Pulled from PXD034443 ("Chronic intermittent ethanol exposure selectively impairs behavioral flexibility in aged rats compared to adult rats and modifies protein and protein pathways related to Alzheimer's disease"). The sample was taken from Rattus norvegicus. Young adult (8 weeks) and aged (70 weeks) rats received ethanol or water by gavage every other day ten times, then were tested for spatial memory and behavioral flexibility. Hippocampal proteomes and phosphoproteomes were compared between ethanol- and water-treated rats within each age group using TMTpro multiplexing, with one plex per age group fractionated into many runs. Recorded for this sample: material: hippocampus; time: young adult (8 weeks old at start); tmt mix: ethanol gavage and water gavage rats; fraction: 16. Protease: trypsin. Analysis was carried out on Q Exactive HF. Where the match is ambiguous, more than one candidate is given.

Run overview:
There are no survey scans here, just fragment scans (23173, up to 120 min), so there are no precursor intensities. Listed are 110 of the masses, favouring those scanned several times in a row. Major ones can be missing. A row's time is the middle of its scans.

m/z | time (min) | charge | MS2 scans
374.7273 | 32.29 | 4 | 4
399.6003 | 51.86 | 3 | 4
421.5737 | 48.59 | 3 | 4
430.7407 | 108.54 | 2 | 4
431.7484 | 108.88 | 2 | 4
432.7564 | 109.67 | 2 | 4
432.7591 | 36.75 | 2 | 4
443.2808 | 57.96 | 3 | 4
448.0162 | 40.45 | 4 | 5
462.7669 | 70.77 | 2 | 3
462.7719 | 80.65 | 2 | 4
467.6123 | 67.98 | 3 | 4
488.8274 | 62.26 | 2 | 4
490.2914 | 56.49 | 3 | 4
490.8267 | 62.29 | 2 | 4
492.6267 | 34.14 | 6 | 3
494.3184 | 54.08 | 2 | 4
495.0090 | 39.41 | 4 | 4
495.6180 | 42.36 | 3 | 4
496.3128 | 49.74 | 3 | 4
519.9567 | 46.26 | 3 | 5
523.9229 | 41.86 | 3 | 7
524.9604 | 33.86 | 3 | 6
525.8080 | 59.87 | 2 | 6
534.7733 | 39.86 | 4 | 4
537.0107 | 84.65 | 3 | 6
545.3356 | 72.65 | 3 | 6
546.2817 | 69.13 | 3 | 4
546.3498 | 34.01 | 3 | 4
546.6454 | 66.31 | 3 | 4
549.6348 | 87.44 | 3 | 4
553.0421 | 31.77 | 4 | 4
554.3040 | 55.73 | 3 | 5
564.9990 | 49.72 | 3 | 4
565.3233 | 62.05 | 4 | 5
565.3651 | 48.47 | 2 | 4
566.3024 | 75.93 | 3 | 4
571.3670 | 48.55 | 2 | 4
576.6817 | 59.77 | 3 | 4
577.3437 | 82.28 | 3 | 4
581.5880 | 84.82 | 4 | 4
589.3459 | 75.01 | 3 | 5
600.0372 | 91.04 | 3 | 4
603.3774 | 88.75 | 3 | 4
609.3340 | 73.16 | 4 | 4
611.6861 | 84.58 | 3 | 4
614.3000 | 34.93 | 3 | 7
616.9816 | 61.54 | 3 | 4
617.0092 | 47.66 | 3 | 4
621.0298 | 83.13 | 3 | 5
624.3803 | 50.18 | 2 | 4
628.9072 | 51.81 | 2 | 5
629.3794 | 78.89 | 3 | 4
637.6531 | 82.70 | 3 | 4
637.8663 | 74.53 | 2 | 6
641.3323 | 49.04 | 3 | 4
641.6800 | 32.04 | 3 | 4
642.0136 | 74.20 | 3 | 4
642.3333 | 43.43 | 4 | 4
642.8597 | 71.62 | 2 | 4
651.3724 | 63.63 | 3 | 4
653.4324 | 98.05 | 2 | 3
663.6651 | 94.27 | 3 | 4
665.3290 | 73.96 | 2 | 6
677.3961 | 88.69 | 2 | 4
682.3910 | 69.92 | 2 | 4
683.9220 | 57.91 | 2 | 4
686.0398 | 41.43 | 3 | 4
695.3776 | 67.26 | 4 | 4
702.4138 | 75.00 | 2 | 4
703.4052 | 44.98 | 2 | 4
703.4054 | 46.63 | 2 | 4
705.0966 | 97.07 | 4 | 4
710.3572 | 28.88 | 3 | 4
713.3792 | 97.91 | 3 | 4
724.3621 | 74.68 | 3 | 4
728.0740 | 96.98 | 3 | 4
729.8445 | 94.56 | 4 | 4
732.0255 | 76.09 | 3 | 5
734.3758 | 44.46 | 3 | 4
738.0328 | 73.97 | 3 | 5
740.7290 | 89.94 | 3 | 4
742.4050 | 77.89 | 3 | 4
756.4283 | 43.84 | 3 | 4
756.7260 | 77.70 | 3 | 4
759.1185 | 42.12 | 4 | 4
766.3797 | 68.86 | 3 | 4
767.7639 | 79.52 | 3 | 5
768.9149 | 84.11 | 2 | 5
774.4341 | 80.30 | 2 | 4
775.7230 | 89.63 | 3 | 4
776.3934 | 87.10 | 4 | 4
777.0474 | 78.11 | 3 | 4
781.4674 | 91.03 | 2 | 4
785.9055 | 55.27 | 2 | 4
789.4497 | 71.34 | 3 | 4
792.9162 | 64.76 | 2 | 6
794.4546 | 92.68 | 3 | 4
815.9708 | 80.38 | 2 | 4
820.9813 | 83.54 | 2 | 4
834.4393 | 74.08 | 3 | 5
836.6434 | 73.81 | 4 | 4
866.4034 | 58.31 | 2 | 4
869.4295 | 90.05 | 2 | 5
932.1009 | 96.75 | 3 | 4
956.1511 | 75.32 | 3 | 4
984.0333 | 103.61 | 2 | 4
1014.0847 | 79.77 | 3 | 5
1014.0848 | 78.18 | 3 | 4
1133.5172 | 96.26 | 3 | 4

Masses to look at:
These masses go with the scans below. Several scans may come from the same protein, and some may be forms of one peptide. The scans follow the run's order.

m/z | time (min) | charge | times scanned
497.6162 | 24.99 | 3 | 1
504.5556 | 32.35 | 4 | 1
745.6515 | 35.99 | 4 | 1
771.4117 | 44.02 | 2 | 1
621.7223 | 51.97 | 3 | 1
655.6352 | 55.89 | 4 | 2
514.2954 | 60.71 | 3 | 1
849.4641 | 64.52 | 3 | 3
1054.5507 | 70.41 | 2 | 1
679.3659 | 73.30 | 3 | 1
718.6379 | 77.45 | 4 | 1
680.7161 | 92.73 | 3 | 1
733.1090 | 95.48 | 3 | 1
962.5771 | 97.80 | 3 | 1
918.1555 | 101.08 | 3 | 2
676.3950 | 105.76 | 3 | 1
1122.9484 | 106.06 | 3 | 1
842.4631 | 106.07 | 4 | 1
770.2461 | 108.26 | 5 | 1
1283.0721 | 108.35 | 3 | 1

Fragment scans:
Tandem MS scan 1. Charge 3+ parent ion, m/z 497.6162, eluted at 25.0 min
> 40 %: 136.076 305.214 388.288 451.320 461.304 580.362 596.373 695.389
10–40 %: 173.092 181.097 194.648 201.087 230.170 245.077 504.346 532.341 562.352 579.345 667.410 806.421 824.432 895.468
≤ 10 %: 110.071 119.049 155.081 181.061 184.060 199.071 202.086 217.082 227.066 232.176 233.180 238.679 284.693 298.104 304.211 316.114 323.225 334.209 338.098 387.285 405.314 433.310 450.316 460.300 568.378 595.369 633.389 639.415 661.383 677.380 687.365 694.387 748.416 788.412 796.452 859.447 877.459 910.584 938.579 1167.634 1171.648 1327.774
Fragment annotation: Y immonium (136.08), b2 (596.37), y3 (695.39), y1 (451.32), whole tag (305.21), y2 (580.36), y2-H2O (562.35), internal-AE-CO (173.09), b3 (667.41), internal-AE (201.09), y4 (824.43), y4-H2O (806.42), y5 (895.47), internal-K[TMTpro]A (504.35), internal-ED (245.08), b2-NH3 (579.35), internal-AED (316.11), y6 (1327.77), internal-ED-CO (217.08), internal-ED-H2O (227.07), internal-K[TMTpro]AE (633.39), y3-H2O (677.38), internal-K[TMTpro]AED (748.42), a2 (568.38), b4 (796.45), a3 (639.42), b3++ (334.21), y5-H2O (877.46), y1-H2O (433.31), internal-AED-H2O (298.10)
Potential peptides:
* YK[TMTpro]AEDEK[TMTpro] (99%)
Protein: Heat shock cognate 71 kDa protein (Hspa8, P63018)

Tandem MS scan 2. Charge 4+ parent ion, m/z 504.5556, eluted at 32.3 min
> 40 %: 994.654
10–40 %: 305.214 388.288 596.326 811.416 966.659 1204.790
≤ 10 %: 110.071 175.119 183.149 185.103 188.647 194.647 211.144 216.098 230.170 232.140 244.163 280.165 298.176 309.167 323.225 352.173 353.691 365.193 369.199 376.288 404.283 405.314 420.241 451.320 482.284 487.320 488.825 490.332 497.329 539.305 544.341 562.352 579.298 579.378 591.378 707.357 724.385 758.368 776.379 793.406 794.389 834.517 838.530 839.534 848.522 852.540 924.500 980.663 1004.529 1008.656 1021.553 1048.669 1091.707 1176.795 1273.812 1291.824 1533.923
Fragment annotation: b4 (994.65), y6 (596.33), y8 (811.42), a4 (966.66), whole tag (305.21), b6 (1204.79), H immonium (110.07), y7 (724.39), internal-PI-CO (183.15), y7-NH3 (707.36), b1 (404.28), y3 (369.20), y10 (1021.55), y8-NH3 (794.39), y5 (539.31), a6 (1176.80), b3-H2O (544.34), y2 (232.14), b7 (1291.82), y9 (924.50), b3 (562.35), b7-H2O (1273.81), y3++ (185.10), b10 (1533.92), internal-TGK[TMTpro] (591.38), y1 (175.12), y3-NH3 (352.17), b5 (1091.71), b2-H2O (487.32), y4 (482.28), internal-PIS (298.18), internal-PI (211.14), internal-GK[TMTpro] (490.33), internal-PIS-H2O (280.17), y6-NH3 (579.30), a1 (376.29), internal-SQ (216.10), internal-GGIH (365.19), b4-H2O++ (488.83), y8-H2O (793.41), y10-NH3 (1004.53)
Potential peptides:
* [TMTpro]-VTGK[TMTpro]PISQGGIHGR (99%)
Protein: Glutamate dehydrogenase 1, mitochondrial (Glud1, P10860)

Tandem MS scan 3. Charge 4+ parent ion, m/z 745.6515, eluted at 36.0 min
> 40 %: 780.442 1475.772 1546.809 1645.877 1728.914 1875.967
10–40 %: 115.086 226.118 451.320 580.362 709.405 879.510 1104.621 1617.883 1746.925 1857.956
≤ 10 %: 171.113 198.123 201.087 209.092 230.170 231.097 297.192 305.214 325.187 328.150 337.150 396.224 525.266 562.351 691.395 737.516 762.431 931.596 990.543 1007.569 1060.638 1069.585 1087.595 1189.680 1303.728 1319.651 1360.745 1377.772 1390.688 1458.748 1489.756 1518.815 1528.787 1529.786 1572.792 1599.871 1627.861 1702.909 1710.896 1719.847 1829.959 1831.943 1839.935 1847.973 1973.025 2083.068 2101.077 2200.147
Fragment annotation: b9 (1546.81), b8 (1475.77), b10 (1645.88), b12 (1875.97), b11-H2O (1728.91), y4 (780.44), b12-H2O (1857.96), internal-PQ (226.12), y3 (709.41), y2 (580.36), b11 (1746.93), y1 (451.32), y7 (1104.62), y5 (879.51), a10 (1617.88), internal-PQV (325.19), b5 (1189.68), a12 (1847.97), b6 (1303.73), b4 (1060.64), b14 (2101.08), internal-PQ-CO (198.12), b7 (1360.75), y3-H2O (691.40), a9 (1518.82), b8-NH3 (1458.75), b10-H2O (1627.86), b3 (931.60), y2-H2O (562.35), b13 (1973.03), b9-NH3 (1529.79), y7-NH3 (1087.60), b9-H2O (1528.79), y4-H2O (762.43), internal-PQVA (396.22), internal-AE (201.09), b1 (737.52), whole tag (305.21), b14-H2O (2083.07), y6-NH3 (990.54), b15 (2200.15), internal-TEP (328.15), y6 (1007.57), internal-AV (171.11), internal-TE (231.10), internal-PQVAE (525.27)
Potential peptides:
* [TMTpro]-K[TMTpro]GHEENGDAVTEPQVAEEK[TMTpro] (99%)
Protein: ATP binding cassette subfamily F member 2 (Abcf2, A0A096MIV5)

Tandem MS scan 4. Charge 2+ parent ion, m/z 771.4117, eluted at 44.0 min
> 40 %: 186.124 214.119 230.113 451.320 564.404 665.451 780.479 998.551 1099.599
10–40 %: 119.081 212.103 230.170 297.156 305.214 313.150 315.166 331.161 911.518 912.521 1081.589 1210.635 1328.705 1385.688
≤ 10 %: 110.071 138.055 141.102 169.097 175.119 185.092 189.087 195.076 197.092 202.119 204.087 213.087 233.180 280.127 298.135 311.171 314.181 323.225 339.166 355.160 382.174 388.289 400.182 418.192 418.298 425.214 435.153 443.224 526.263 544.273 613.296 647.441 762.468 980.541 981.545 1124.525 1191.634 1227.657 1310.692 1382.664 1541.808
Fragment annotation: y1 (451.32), y4 (780.48), y6 (998.55), a2 (186.12), y3 (665.45), y7 (1099.60), y2 (564.40), b2 (214.12), internal-TQ (230.11), y5 M+1 (912.52), y5 (911.52), b3-H2O (297.16), b3 (315.17), internal-TQT (331.16), y8-NH3 (1210.64), y9 (1328.71), internal-TQ-H2O (212.10), y7-H2O (1081.59), internal-TQT-H2O (313.15), whole tag (305.21), y8 (1227.66), p (1541.81), y4-H2O (762.47), b5 (544.27), y9-H2O (1310.69), y6-H2O M+1 (981.55), y6-H2O (980.54), b4-H2O (425.21), b4 (443.22), internal-TSMD (435.15), b2-NH3 (197.09), y3-H2O (647.44), b6-H2O (613.30), b5-H2O (526.26), internal-TS (189.09), internal-TQ-CO (202.12), internal-TQTS (418.19)
Potential peptides:
* NVTQTSMDTLK[TMTpro] (99%)
Protein: Rab3 GTPase-activating protein non-catalytic subunit (Rab3gap2, Q5U1Z0)

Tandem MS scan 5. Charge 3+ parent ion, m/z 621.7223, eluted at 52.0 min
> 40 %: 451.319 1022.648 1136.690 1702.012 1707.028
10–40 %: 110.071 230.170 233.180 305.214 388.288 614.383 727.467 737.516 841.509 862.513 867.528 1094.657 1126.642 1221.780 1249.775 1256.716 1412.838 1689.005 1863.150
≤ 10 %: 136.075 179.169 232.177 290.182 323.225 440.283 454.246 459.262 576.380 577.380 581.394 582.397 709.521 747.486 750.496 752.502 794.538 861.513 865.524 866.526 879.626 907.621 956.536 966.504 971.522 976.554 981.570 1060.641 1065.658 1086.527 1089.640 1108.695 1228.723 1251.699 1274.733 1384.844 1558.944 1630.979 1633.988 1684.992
Fragment annotation: b5 (1136.69), y1 (451.32), b4 (1022.65), y2 (614.38), p (1863.15), y4 (841.51), b6 (1249.78), a6 (1221.78), whole tag (305.21), y7 (1126.64), y3 (727.47), b7 (1412.84), b1 (737.52), y5 (956.54), a3 (879.63), b2 (794.54), b3 (907.62), a7 (1384.84), a5 (1108.70), a1 (709.52), Y immonium (136.08)
Potential peptides:
* [TMTpro]-K[TMTpro]GLDNLYK[TMTpro] (99%)
Protein: Exocyst complex component 1 (Exoc1, A0A8I5ZLJ5)

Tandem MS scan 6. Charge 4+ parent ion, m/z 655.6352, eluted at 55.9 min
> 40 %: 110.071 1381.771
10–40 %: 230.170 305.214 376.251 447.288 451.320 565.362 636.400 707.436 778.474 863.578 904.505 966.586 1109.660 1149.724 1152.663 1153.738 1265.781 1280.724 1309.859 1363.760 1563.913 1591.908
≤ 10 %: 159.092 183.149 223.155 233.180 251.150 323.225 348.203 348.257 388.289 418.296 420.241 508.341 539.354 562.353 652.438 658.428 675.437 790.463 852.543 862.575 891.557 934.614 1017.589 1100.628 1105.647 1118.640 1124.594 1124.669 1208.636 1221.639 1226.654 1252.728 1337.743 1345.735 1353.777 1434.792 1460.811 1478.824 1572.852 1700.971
Fragment annotation: H immonium (110.07), b6 (1381.77), b8 (1591.91), b5 (1280.72), b6-H2O (1363.76), b4 (1152.66), y5 (778.47), b3 (966.59), y1 (451.32), y4 (707.44), whole tag (305.21), y3 (636.40), y2 (565.36), a8 (1563.91), a5 (1252.73), y8-NH3 (1124.67), b7 (1478.82), internal-LH-CO (223.16), a6 (1353.78), y6 (891.56), W immonium (159.09), internal-LH (251.15), b1 (420.24), internal-PLH (348.20), b2 (852.54), b7-H2O (1460.81)
Potential peptides:
* [TMTpro]-DK[TMTpro]NWQTPLHIAAANK[TMTpro] (99%)
Protein: Ankyrin repeat domain 28 (Ankrd28, A0A8I6APS9)

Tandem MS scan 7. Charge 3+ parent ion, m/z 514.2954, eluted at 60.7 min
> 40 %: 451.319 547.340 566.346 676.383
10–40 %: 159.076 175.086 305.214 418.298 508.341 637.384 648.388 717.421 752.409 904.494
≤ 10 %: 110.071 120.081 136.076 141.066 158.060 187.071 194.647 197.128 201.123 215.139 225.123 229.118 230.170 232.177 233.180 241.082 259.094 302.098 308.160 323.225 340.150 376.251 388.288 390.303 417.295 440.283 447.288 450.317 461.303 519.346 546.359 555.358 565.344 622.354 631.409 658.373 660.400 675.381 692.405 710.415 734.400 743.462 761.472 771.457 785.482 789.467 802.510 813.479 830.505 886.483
Fragment annotation: b3 (676.38), y1 (451.32), y2 (566.35), b2 (547.34), b1 (418.30), y3 (637.38), b5 (904.49), y4 (752.41), a3 (648.39), whole tag (305.21), internal-DA-CO (159.08), internal-LD (229.12), b4 (789.47), internal-DA (187.07), a1 (390.30), b3-H2O (658.37), a2 (519.35), a4 (761.47), y4-H2O (734.40), internal-EE-H2O (241.08), b5-H2O (886.48), internal-EE (259.09), b4-H2O (771.46), internal-LD-CO (201.12), internal-DAD (302.10)
Potential peptides:
* [TMTpro]-LEELDADK[TMTpro] (99%)
Protein: ATP binding cassette subfamily F member 2 (Abcf2, A0A096MIV5)

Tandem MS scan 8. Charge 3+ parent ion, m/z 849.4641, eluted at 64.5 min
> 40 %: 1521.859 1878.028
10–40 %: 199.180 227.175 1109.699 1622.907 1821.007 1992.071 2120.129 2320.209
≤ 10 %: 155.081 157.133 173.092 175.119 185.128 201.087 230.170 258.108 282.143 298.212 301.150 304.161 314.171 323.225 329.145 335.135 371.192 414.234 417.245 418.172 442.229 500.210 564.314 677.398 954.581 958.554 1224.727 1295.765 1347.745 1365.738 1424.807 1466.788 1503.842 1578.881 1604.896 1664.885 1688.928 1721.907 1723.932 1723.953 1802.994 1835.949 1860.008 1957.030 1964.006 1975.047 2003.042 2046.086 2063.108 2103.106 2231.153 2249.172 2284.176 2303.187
Fragment annotation: y10 (1521.86), y14 (1878.03), y13 (1821.01), a2 (199.18), y11 (1622.91), y15 (1992.07), b2 (227.18), y6 (1109.70), y17 (2120.13), y19 (2320.21), y8 (1295.77), internal-AEG (258.11), b3 (298.21), y15-NH3 (1975.05), y12 (1723.95), y1 (175.12), y17-NH3 (2103.11), y19-NH3 (2303.19), y4 (564.31), y16 (2063.11), y18 (2249.17), internal-AE (201.09), y18-H2O (2231.15), y7 (1224.73), y9 (1424.81), internal-AEGA (329.15), y14-H2O (1860.01), y3 (417.25), y5 (677.40), internal-AE-CO (173.09), y13-H2O (1802.99), internal-IAEG (371.19), y11-H2O (1604.90), internal-IA (185.13), internal-IAE (314.17), internal-PEADK[TMTpro]I (958.55), y16-NH3 (2046.09), y10-H2O (1503.84), y2 (304.16), internal-GP (155.08), internal-IA-CO (157.13)
Potential peptides:
* IIAEGANGPTTPEADK[TMTpro]IFLER (99%)
Protein: Glutamate dehydrogenase 1, mitochondrial (Glud1, P10860)

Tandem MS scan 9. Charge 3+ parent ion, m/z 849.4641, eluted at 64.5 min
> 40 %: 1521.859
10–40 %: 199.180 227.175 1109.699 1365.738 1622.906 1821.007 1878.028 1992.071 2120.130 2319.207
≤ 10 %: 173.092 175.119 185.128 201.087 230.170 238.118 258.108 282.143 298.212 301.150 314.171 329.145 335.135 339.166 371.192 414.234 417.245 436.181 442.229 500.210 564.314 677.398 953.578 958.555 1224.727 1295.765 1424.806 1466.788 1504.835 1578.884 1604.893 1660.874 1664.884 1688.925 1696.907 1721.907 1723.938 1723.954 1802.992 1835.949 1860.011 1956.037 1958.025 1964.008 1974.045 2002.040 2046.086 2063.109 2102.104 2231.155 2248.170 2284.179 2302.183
Same precursor as scan 8 and at about the same time. Shared peaks include that scan's y10, y11, y12, y13, y14, y15, y16 and y17.
Fragment annotation: y10 (1521.86), y13 (1821.01), y14 (1878.03), a2 (199.18), y11 (1622.91), y15 (1992.07), b2 (227.18), y6 (1109.70), y17 (2120.13), y8 (1295.77), internal-AEG (258.11), y15-H2O (1974.05), b3 (298.21), y1 (175.12), y17-H2O (2102.10), y12 (1723.95), y16 (2063.11), y4 (564.31), y19-H2O (2302.18), y7 (1224.73), internal-AE (201.09), y18-H2O (2231.16), y9 (1424.81), internal-AEGA (329.15), y10-NH3 (1504.84), y14-H2O (1860.01), y13-H2O (1802.99), y11-H2O (1604.89), internal-IA (185.13), internal-AE-CO (173.09), y3 (417.25), y5 (677.40), internal-IAEG (371.19), internal-PEADK[TMTpro]I (958.56), internal-IAE (314.17), y16-NH3 (2046.09)
Potential peptides:
* IIAEGANGPTTPEADK[TMTpro]IFLER (99%)
Protein: Glutamate dehydrogenase 1, mitochondrial (Glud1, P10860)

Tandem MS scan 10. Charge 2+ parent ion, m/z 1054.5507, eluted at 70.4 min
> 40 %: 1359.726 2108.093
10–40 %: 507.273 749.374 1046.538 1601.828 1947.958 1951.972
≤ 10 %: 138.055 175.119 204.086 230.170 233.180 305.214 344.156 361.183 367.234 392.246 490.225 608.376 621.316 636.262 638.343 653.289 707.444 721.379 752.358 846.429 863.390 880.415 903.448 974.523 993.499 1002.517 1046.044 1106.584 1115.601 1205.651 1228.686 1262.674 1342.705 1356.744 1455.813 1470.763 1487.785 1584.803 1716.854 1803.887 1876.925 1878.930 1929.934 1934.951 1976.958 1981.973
Fragment annotation: p (2108.09), y12 (1359.73), b4 (749.37), y14 (1601.83), p-NH3++ M+1 (1046.54), b2 (507.27), b7 (1002.52), y9 (1106.58), b8 (1115.60), b3 (621.32), a4 (721.38), y3 (361.18), y7 (880.42), p-NH3++ (1046.04), y8 (993.50), y1 (175.12), b9 (1228.69), y11 (1262.67), y13 (1487.79), b6 (903.45), y5 (653.29), y15 (1716.85), y6 (752.36), b1 (392.25), y13-NH3 (1470.76), a7 (974.52), y14-NH3 (1584.80), y12-NH3 (1342.71), whole tag (305.21), b11 (1455.81), b10 (1356.74), y10 (1205.65), y4 (490.23), internal-PGVLIQ (608.38), y7-NH3 (863.39), internal-PGVL (367.23), y5-NH3 (636.26), y3-NH3 (344.16), b5 (846.43)
Potential peptides:
* [TMTpro]-SDNQPGVLIQVYEGER (99%)
Protein: Heat shock cognate 71 kDa protein (Hspa8, P63018) (or a close relative)

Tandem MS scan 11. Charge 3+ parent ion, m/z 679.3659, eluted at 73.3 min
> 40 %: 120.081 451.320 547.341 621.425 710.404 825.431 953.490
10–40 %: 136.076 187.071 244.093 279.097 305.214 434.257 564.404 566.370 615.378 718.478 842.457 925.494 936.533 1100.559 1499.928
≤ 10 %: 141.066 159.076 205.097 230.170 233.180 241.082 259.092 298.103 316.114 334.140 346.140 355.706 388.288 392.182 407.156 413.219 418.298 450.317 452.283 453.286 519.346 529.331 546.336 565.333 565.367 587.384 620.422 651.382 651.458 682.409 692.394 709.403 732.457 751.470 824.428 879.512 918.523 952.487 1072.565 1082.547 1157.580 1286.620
Fragment annotation: y1 (451.32), b5 (953.49), F immonium (120.08), b2 (547.34), b4 (825.43), y3 (621.43), b3 (710.40), Y immonium (136.08), b1 (434.26), y2 (564.40), b6 (1100.56), internal-GE (187.07), y6 (936.53), internal-YD (279.10), a5 (925.49), internal-DQ (244.09), whole tag (305.21), internal-GE-CO (159.08), y4-H2O (732.46), b7 (1157.58), internal-FG (205.10), y5 (879.51), a6 (1072.57), internal-FGE (334.14), internal-GEE (316.11), internal-EE-H2O (241.08), internal-GEE-H2O (298.10), a3 (682.41), a2 (519.35), internal-EE (259.09), y6-H2O (918.52), b6-H2O (1082.55), b3-H2O (692.39), b8 (1286.62), internal-YDQ (407.16), b2-H2O (529.33), internal-IYD (392.18)
Potential peptides:
* [TMTpro]-EIYDQFGEEGLK[TMTpro] (99%)
Protein: DnaJ (Hsp40) homolog, subfamily B, member 4 (Dnajb4, A0A9K3Y755)

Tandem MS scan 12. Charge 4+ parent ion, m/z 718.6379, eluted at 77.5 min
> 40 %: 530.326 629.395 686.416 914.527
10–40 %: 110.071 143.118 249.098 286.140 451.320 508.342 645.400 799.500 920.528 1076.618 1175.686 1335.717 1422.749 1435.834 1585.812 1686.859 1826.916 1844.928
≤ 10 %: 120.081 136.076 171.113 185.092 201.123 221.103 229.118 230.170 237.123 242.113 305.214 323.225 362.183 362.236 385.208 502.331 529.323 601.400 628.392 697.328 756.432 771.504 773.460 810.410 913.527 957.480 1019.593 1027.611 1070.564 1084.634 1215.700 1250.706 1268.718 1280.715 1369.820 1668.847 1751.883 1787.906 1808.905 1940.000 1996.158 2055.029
Fragment annotation: b5 (686.42), b7 (914.53), b4 (629.40), b3 (530.33), y3 (645.40), y7 (1076.62), y10 (1422.75), y2 (508.34), y5 (920.53), y11 (1585.81), b6 (799.50), internal-GID (286.14), y14 (1844.93), y9 (1335.72), y12 (1686.86), y8 (1175.69), y14-H2O (1826.92), y1 (451.32), internal-AV-CO (143.12), H immonium (110.07), y4 (773.46), y13 (1787.91), b1 (362.24), internal-VGID (385.21), b8 (1027.61), y4-NH3 (756.43), internal-AV (171.11), Y immonium (136.08), a4 (601.40), F immonium (120.08), internal-ID-CO (201.12), b9 (1084.63), internal-ID (229.12), y6 (1019.59), a3 (502.33), b11-H2O (1268.72), whole tag (305.21), a6 (771.50), y16-H2O (2055.03), y15-H2O (1940.00), y12-H2O (1668.85)
Potential peptides:
* [TMTpro]-GPAVGIDLGTTYSC[Carbamidomethyl]VGVFQHGK[TMTpro] (99%)
Protein: Heat shock cognate 71 kDa protein (Hspa8, P63018)

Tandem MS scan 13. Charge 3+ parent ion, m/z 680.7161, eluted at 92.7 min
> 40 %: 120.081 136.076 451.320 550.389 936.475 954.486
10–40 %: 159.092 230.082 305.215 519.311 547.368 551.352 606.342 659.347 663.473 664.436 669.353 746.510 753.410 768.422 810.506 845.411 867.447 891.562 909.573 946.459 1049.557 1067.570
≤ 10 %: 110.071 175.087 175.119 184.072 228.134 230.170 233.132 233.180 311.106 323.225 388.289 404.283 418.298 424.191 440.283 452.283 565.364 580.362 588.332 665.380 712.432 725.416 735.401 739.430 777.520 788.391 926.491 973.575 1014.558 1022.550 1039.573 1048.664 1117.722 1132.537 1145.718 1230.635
Fragment annotation: y1 (451.32), b6-H2O (936.48), b6 (954.49), y2 (550.39), Y immonium (136.08), F immonium (120.08), b4 (753.41), y3 (663.47), b3 (606.34), b7 (1067.57), b7-H2O (1049.56), b5 (867.45), y4-CH4SO (746.51), y4 (810.51), whole tag (305.22), y5-CH4SO (909.57), b2 (519.31), internal-YM[Oxidation] (311.11), b1 (404.28), a6 (926.49), b8 (1230.64), a4 (725.42), b4-H2O (735.40), b3-H2O (588.33), a7 (1039.57), y5 (973.58), internal-LYM[Oxidation] (424.19)
Potential peptides:
* [TMTpro]-VDSFNSLYM[Oxidation]LVK[TMTpro] (99%)
Protein: Exocyst complex component 1 (Exoc1, A0A8I5ZLJ5)

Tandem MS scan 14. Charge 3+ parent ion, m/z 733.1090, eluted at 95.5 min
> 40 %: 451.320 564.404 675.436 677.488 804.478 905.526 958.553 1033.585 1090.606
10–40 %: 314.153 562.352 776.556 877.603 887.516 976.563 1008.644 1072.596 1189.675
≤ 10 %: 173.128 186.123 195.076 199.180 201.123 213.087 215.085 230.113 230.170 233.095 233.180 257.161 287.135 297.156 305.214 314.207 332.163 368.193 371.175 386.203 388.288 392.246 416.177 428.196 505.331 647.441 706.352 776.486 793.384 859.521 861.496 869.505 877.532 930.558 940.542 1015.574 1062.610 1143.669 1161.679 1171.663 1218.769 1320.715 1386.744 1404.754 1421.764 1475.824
Fragment annotation: b9 (1090.61), y1 (451.32), y2 (564.40), y3 (677.49), b7-H2O (958.55), b8 (1033.59), b5 (804.48), b4 (675.44), b6 (905.53), b6-H2O (887.52), b7 (976.56), b10 (1189.68), b3 (562.35), y4 (776.56), y5 (877.60), b9-H2O (1072.60), internal-VMT-H2O (314.15), y6 (1008.64), b8-H2O (1015.57), internal-MT-H2O (215.09), b2 (505.33), a10 (1161.68), a4 (647.44), b1 (392.25), b12 (1421.76), whole tag (305.21), internal-MT (233.10), internal-TAGG (287.14), internal-VMT (332.16), internal-TV-CO (173.13), internal-TV (201.12), a6 (877.53), b10-H2O (1171.66), internal-TAG (230.11), a9 (1062.61), b11 (1320.72), internal-TVL (314.21), a5 (776.49)
Potential peptides:
* [TMTpro]-SLGIETAGGVMTVLIK[TMTpro] (65%)
* [TMTpro]-SLGLETAGGVMTVLIK[TMTpro] (35%)
Mass alone cannot separate the I and L versions.
Protein: Heat shock cognate 71 kDa protein (Hspa8, P63018) (or a close relative)

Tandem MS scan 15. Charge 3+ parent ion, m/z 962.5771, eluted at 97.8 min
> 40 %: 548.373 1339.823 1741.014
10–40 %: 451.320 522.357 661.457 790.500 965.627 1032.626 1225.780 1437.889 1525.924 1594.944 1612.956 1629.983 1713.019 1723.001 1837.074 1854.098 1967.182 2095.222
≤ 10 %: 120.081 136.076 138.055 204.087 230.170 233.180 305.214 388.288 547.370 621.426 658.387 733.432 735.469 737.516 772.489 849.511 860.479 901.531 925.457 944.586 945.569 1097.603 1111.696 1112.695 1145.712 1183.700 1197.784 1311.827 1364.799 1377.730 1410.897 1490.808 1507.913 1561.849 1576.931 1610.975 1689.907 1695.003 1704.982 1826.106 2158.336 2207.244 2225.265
Fragment annotation: y2 (548.37), b6 (1339.82), b10 (1741.01), b11 (1854.10), b10-H2O (1723.00), y1 (451.32), b8 (1525.92), b3 (965.63), b9-H2O (1594.94), b11-NH3 (1837.07), b5 (1225.78), y3 (661.46), y6 (1032.63), b9 (1612.96), a10 (1713.02), b12 (1967.18), y4 (790.50), b8-H2O (1507.91), b14 (2225.27), whole tag (305.21), b4 (1112.70), b1 (737.52), a11 (1826.11), y5-H2O (901.53), y7 (1145.71), a6 (1311.83), F immonium (120.08), a5 (1197.78), b14-H2O (2207.24), y4-H2O (772.49)
Potential peptides:
* [TMTpro]-K[TMTpro]IDFLNVSSQLLEELPK[TMTpro] (99%)
Protein: Exocyst complex component 1 (Exoc1, A0A8I5ZLJ5)

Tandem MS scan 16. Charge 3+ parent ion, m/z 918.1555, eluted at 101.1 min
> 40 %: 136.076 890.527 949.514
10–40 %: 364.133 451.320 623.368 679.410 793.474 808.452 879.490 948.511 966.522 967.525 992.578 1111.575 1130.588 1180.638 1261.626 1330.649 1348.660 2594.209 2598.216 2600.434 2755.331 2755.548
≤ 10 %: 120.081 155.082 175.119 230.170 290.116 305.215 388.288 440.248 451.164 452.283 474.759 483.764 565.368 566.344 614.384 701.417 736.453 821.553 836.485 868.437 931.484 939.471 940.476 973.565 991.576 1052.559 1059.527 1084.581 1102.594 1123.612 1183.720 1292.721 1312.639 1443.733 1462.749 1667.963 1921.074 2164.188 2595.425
Fragment annotation: y6 (890.53), Y immonium (136.08), b4 (808.45), b5 (879.49), y3 (623.37), b7-H2O (1111.58), y1 (451.32), b6-H2O (948.51), b6 (966.52), y5 (793.47), b3 (679.41), b2 (565.37), y4 (736.45), b1 (452.28), y10 (1292.72), F immonium (120.08), whole tag (305.22), y2 (566.34), internal-PG (155.08), y7 (991.58), y7-H2O (973.57), internal-GMT (290.12)
Potential peptides:
* [TMTpro]-FINEASYMSILGMTPGLGDK[TMTpro] (99%)
Protein: Glutamate dehydrogenase 1, mitochondrial (Glud1, P10860)

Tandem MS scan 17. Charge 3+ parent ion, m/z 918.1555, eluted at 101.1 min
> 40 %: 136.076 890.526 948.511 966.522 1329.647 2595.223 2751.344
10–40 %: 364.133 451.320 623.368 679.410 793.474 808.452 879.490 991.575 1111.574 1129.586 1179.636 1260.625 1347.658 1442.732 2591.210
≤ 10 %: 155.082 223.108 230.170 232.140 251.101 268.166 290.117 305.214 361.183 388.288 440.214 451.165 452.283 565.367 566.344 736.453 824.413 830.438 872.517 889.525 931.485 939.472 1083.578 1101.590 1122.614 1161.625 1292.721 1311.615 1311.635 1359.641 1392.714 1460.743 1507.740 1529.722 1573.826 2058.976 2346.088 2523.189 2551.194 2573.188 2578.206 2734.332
Same precursor as scan 16 and at about the same time. The peaks in common include scan 16's y1, y2, y3, y4, y5, y6, y7 and y10.
Fragment annotation: y6 (890.53), b6-H2O (948.51), b6 (966.52), Y immonium (136.08), b9-H2O (1329.65), b5 (879.49), b7-H2O (1111.57), b4 (808.45), y3 (623.37), b7 (1129.59), y1 (451.32), b9 (1347.66), b8 (1260.63), y7 (991.58), y9 (1179.64), y5 (793.47), b3 (679.41), b10-H2O (1442.73), b2 (565.37), y4 (736.45), b1 (452.28), y2 (566.34), internal-PG (155.08), y10 (1292.72), y8 (1122.61), y6-H2O (872.52), b11 (1573.83), internal-GMT (290.12), whole tag (305.21), b10 (1460.74), internal-SY (251.10), a7 (1101.59), internal-SY-CO (223.11), y9-H2O (1161.63), internal-PGLGD (440.21), internal-PGL (268.17)
Potential peptides:
* [TMTpro]-FINEASYMSILGMTPGLGDK[TMTpro] (99%)
Protein: Glutamate dehydrogenase 1, mitochondrial (Glud1, P10860)

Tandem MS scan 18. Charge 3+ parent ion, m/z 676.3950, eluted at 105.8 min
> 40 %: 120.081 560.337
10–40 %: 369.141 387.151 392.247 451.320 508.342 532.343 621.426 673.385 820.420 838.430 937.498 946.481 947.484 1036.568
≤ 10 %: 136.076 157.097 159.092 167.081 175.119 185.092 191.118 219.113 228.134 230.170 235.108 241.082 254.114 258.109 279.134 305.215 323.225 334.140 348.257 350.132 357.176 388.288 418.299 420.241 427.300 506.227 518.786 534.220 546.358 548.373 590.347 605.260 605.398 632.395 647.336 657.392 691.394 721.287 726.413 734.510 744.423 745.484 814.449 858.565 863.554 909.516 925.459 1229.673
Fragment annotation: y2 (508.34), b6 (937.50), b5-H2O (820.42), b5 (838.43), a1 (392.25), y1 (451.32), y3 (621.43), b7 (1036.57), b4-H2O (673.39), whole tag (305.22), y4 (734.51), b3 (590.35), b1 (420.24), b4 (691.39), internal-VQE (357.18), y5 (863.55), b9-CH4SO (1229.67)
Potential peptides:
* [TMTpro]-N[Deamidated]GLTM[Oxidation]VVQELLGK[TMTpro] (99%)
Protein: Ankyrin repeat domain 28 (Ankrd28, A0A8I6APS9)

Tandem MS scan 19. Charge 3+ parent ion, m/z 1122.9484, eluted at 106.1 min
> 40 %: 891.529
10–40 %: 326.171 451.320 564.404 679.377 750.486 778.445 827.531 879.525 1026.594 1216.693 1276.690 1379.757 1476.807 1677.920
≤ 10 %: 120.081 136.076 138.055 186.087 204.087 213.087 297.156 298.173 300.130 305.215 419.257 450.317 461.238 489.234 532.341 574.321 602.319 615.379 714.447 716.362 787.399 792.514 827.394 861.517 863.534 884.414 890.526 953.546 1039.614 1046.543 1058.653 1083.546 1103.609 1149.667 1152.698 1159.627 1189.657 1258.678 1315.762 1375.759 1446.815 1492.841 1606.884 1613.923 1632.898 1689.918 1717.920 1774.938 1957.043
Fragment annotation: b5 (891.53), b4 (778.45), y1 (451.32), y7 (1276.69), b12 (1677.92), y2 (564.40), b8 (1216.69), y3 (750.49), b9 (1379.76), y5 (1026.59), b3 (679.38), b5-CH4SO (827.53), y9 (1476.81), y4 (879.53), internal-IPD (326.17), b7 (1103.61), b10 (1492.84), y6 (1189.66), internal-PDLY (489.23), y8 (1375.76), Y immonium (136.08), b4-CH4SO (714.45), internal-PD (213.09), internal-PDLYLN (716.36), a5 (863.53), b2 (532.34), y12 (1689.92), internal-PDLYL (602.32), b12-CH4SO (1613.92), b1 (419.26), b11 (1606.88), F immonium (120.08), b9-CH4SO (1315.76), b7-CH4SO (1039.61), b14-NH3 (1774.94), internal-NA (186.09), y4-H2O (861.52), internal-NAGG (300.13), whole tag (305.22), b8-CH4SO (1152.70), b3-CH4SO (615.38), y7-H2O (1258.68), b13-NH3 (1717.92), y11 (1632.90)
Potential peptides:
* [TMTpro]-NIM[Oxidation]VIPDLYLNAGGVTVSYFEWLK[TMTpro] (99%)
Protein: Glutamate dehydrogenase 1, mitochondrial (Glud1, P10860)

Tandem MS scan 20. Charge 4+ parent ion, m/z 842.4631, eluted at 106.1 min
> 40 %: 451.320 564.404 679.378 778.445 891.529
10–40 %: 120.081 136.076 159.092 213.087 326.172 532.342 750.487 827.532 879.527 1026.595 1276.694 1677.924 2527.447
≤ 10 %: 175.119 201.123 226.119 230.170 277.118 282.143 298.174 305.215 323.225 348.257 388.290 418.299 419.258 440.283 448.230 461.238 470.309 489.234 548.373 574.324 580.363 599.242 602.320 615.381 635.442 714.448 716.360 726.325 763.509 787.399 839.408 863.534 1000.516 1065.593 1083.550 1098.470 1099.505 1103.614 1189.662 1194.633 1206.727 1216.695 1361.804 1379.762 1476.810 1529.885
Same neutral mass as scan 19, in a different charge state and at about the same time. Recurring here: scan 19's y1, y2, y3, y4, y5, y6, y7 and y9.
Fragment annotation: b5 (891.53), y1 (451.32), b4 (778.45), b3 (679.38), y2 (564.40), y3 (750.49), Y immonium (136.08), F immonium (120.08), W immonium (159.09), b2 (532.34), internal-IPD (326.17), y4 (879.53), internal-PD (213.09), b5-CH4SO (827.53), y7 (1276.69), y5 (1026.60), b12 (1677.92), b7 (1103.61), b8 (1216.70), b4-CH4SO (714.45), internal-PDLY (489.23), b1 (419.26), whole tag (305.22), y6 (1189.66), a5 (863.53), internal-PDLYLN (716.36), y9 (1476.81), b9 (1379.76), b3-CH4SO (615.38), internal-VT (201.12), internal-PDLYL (602.32), internal-FE (277.12)
Potential peptides:
* [TMTpro]-NIM[Oxidation]VIPDLYLNAGGVTVSYFEWLK[TMTpro] (99%)
Protein: Glutamate dehydrogenase 1, mitochondrial (Glud1, P10860)

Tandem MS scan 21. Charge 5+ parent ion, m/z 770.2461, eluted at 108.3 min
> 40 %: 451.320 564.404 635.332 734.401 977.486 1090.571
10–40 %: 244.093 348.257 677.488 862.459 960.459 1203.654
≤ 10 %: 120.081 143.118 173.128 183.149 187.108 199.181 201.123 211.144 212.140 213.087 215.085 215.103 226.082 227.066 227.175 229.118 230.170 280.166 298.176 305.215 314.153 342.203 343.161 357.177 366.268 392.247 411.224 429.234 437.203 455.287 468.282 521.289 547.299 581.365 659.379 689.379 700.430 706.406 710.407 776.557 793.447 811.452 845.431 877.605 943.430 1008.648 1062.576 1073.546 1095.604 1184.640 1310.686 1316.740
Fragment annotation: b6 (977.49), b4 (734.40), y1 (451.32), y2 (564.40), b3 (635.33), b7 (1090.57), y3 (677.49), b8 (1203.65), internal-EN (244.09), b6-NH3 (960.46), b5 (862.46), y4 (776.56), b2 (521.29), internal-VT (201.12), b1 (392.25), y5 (877.61), y6 (1008.65), a4 (706.41), internal-VTP-H2O (280.17), internal-DLL (342.20), internal-LL-CO (199.18), internal-ENV (343.16), internal-PL-CO (183.15), internal-VTP (298.18), internal-VT-CO (173.13), internal-LL (227.18), b7-NH3 (1073.55), whole tag (305.22), internal-DL (229.12), b9 (1316.74), internal-PL (211.14), internal-LDVT (429.23), b5-NH3 (845.43), internal-PLSLG (468.28), internal-QDL (357.18), internal-PLSLGI (581.37), a7 (1062.58), internal-DLLL (455.29), internal-DV (215.10), internal-EN-H2O (226.08), internal-DV-CO (187.11)
Potential peptides:
* [TMTpro]-SENVQDLLLLDVTPLSLGIETAGGVMTVLIK[TMTpro] (99%)
Protein: Heat shock cognate 71 kDa protein (Hspa8, P63018)

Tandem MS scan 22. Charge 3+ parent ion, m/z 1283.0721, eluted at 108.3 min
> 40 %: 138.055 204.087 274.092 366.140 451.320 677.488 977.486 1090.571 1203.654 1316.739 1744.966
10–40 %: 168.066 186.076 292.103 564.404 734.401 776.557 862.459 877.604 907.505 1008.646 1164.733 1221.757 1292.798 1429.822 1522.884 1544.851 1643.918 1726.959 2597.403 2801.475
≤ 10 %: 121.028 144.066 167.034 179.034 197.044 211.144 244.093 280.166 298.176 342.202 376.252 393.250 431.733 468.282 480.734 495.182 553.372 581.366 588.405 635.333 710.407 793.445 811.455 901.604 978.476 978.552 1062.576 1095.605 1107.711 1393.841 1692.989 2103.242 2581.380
The same neutral mass as scan 21, at another charge and at about the same time. Recurring here: that scan's b8, b9, y1, y2, y3, y4, y5 and y6.
Fragment annotation: b8 (1203.65), b7 (1090.57), b9 (1316.74), b6 (977.49), y1 (451.32), y3 (677.49), b13 (1744.97), y9 (1221.76), b10 (1429.82), y6 (1008.65), y2 (564.40), b11 (1544.85), b4 (734.40), y5 (877.60), b12 (1643.92), y8 (1164.73), y12 (1522.88), b5 (862.46), y10 (1292.80), b13-H2O (1726.96), y4 (776.56), y14 (1692.99), y11 (1393.84), internal-VTP-H2O (280.17), b3 (635.33), internal-EN (244.09), y18 (2103.24), internal-PLSLGI (581.37), a7 (1062.58), internal-VTP (298.18), y7 (1107.71), internal-PLSLG (468.28), internal-DLL (342.20), internal-PL (211.14)
Potential peptides:
* [TMTpro]-SENVQDLLLLDVTPLSLGIETAGGVMTVLIK[TMTpro] (99%)
Protein: Heat shock cognate 71 kDa protein (Hspa8, P63018)

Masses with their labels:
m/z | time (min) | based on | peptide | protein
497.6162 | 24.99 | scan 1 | YK[TMTpro]AEDEK[TMTpro] | Hspa8
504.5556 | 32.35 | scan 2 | [TMTpro]-VTGK[TMTpro]PISQGGIHGR | Glud1
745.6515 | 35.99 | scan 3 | [TMTpro]-K[TMTpro]GHEENGDAVTEPQVAEEK[TMTpro] | Abcf2
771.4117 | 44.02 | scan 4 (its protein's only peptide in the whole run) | NVTQTSMDTLK[TMTpro] | Rab3gap2 (rests on one peptide)
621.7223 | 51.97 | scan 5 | [TMTpro]-K[TMTpro]GLDNLYK[TMTpro] | Exoc1
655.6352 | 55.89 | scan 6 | [TMTpro]-DK[TMTpro]NWQTPLHIAAANK[TMTpro] | Ankrd28
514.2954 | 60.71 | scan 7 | [TMTpro]-LEELDADK[TMTpro] | Abcf2
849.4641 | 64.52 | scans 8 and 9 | IIAEGANGPTTPEADK[TMTpro]IFLER | Glud1
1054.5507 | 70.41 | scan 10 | [TMTpro]-SDNQPGVLIQVYEGER | Hspa8 (or a close relative)
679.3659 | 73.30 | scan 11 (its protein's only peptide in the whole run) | [TMTpro]-EIYDQFGEEGLK[TMTpro] | Dnajb4 (rests on one peptide)
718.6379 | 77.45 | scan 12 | [TMTpro]-GPAVGIDLGTTYSC[Carbamidomethyl]VGVFQHGK[TMTpro] | Hspa8
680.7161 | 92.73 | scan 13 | [TMTpro]-VDSFNSLYM[Oxidation]LVK[TMTpro] | Exoc1
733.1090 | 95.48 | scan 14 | [TMTpro]-SLGIETAGGVMTVLIK[TMTpro] (I or L uncertain) | Hspa8 (or a close relative)
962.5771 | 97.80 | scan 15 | [TMTpro]-K[TMTpro]IDFLNVSSQLLEELPK[TMTpro] | Exoc1
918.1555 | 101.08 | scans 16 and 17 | [TMTpro]-FINEASYMSILGMTPGLGDK[TMTpro] | Glud1
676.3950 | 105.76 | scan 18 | [TMTpro]-N[Deamidated]GLTM[Oxidation]VVQELLGK[TMTpro] | Ankrd28
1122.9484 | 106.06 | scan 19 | [TMTpro]-NIM[Oxidation]VIPDLYLNAGGVTVSYFEWLK[TMTpro] | Glud1
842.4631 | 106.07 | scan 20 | [TMTpro]-NIM[Oxidation]VIPDLYLNAGGVTVSYFEWLK[TMTpro] | Glud1
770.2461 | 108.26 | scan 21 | [TMTpro]-SENVQDLLLLDVTPLSLGIETAGGVMTVLIK[TMTpro] | Hspa8
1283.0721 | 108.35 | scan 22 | [TMTpro]-SENVQDLLLLDVTPLSLGIETAGGVMTVLIK[TMTpro] | Hspa8

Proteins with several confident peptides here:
- Scans 1, 10, 12, 14, 21 and 22: 5 peptides of Heat shock cognate 71 kDa protein (Hspa8, P63018). These scans cover residues 4-25, 385-415, 432-447 and 525-531 of its 646 residues. 2 of the peptides could also come from a close relative.
- Scans 2, 8, 9, 16, 17, 19 and 20: 4 peptides of Glutamate dehydrogenase 1, mitochondrial (Glud1, P10860). These scans cover residues 255-268, 283-302 and 400-444 of its 558 residues.
- Scans 3 and 7: 2 peptides of ATP binding cassette subfamily F member 2 (Abcf2, A0A096MIV5). These scans cover residues 25-43 and 200-207 of its 627 residues.
- Scans 5, 13 and 15: 3 peptides of Exocyst complex component 1 (Exoc1, A0A8I5ZLJ5). These scans cover residues 126-142, 629-640 and 848-855 of its 919 residues.
- Scans 6 and 18: 2 peptides of Ankyrin repeat domain 28 (Ankrd28, A0A8I6APS9). These scans cover residues 129-143 and 961-973 of its 1078 residues.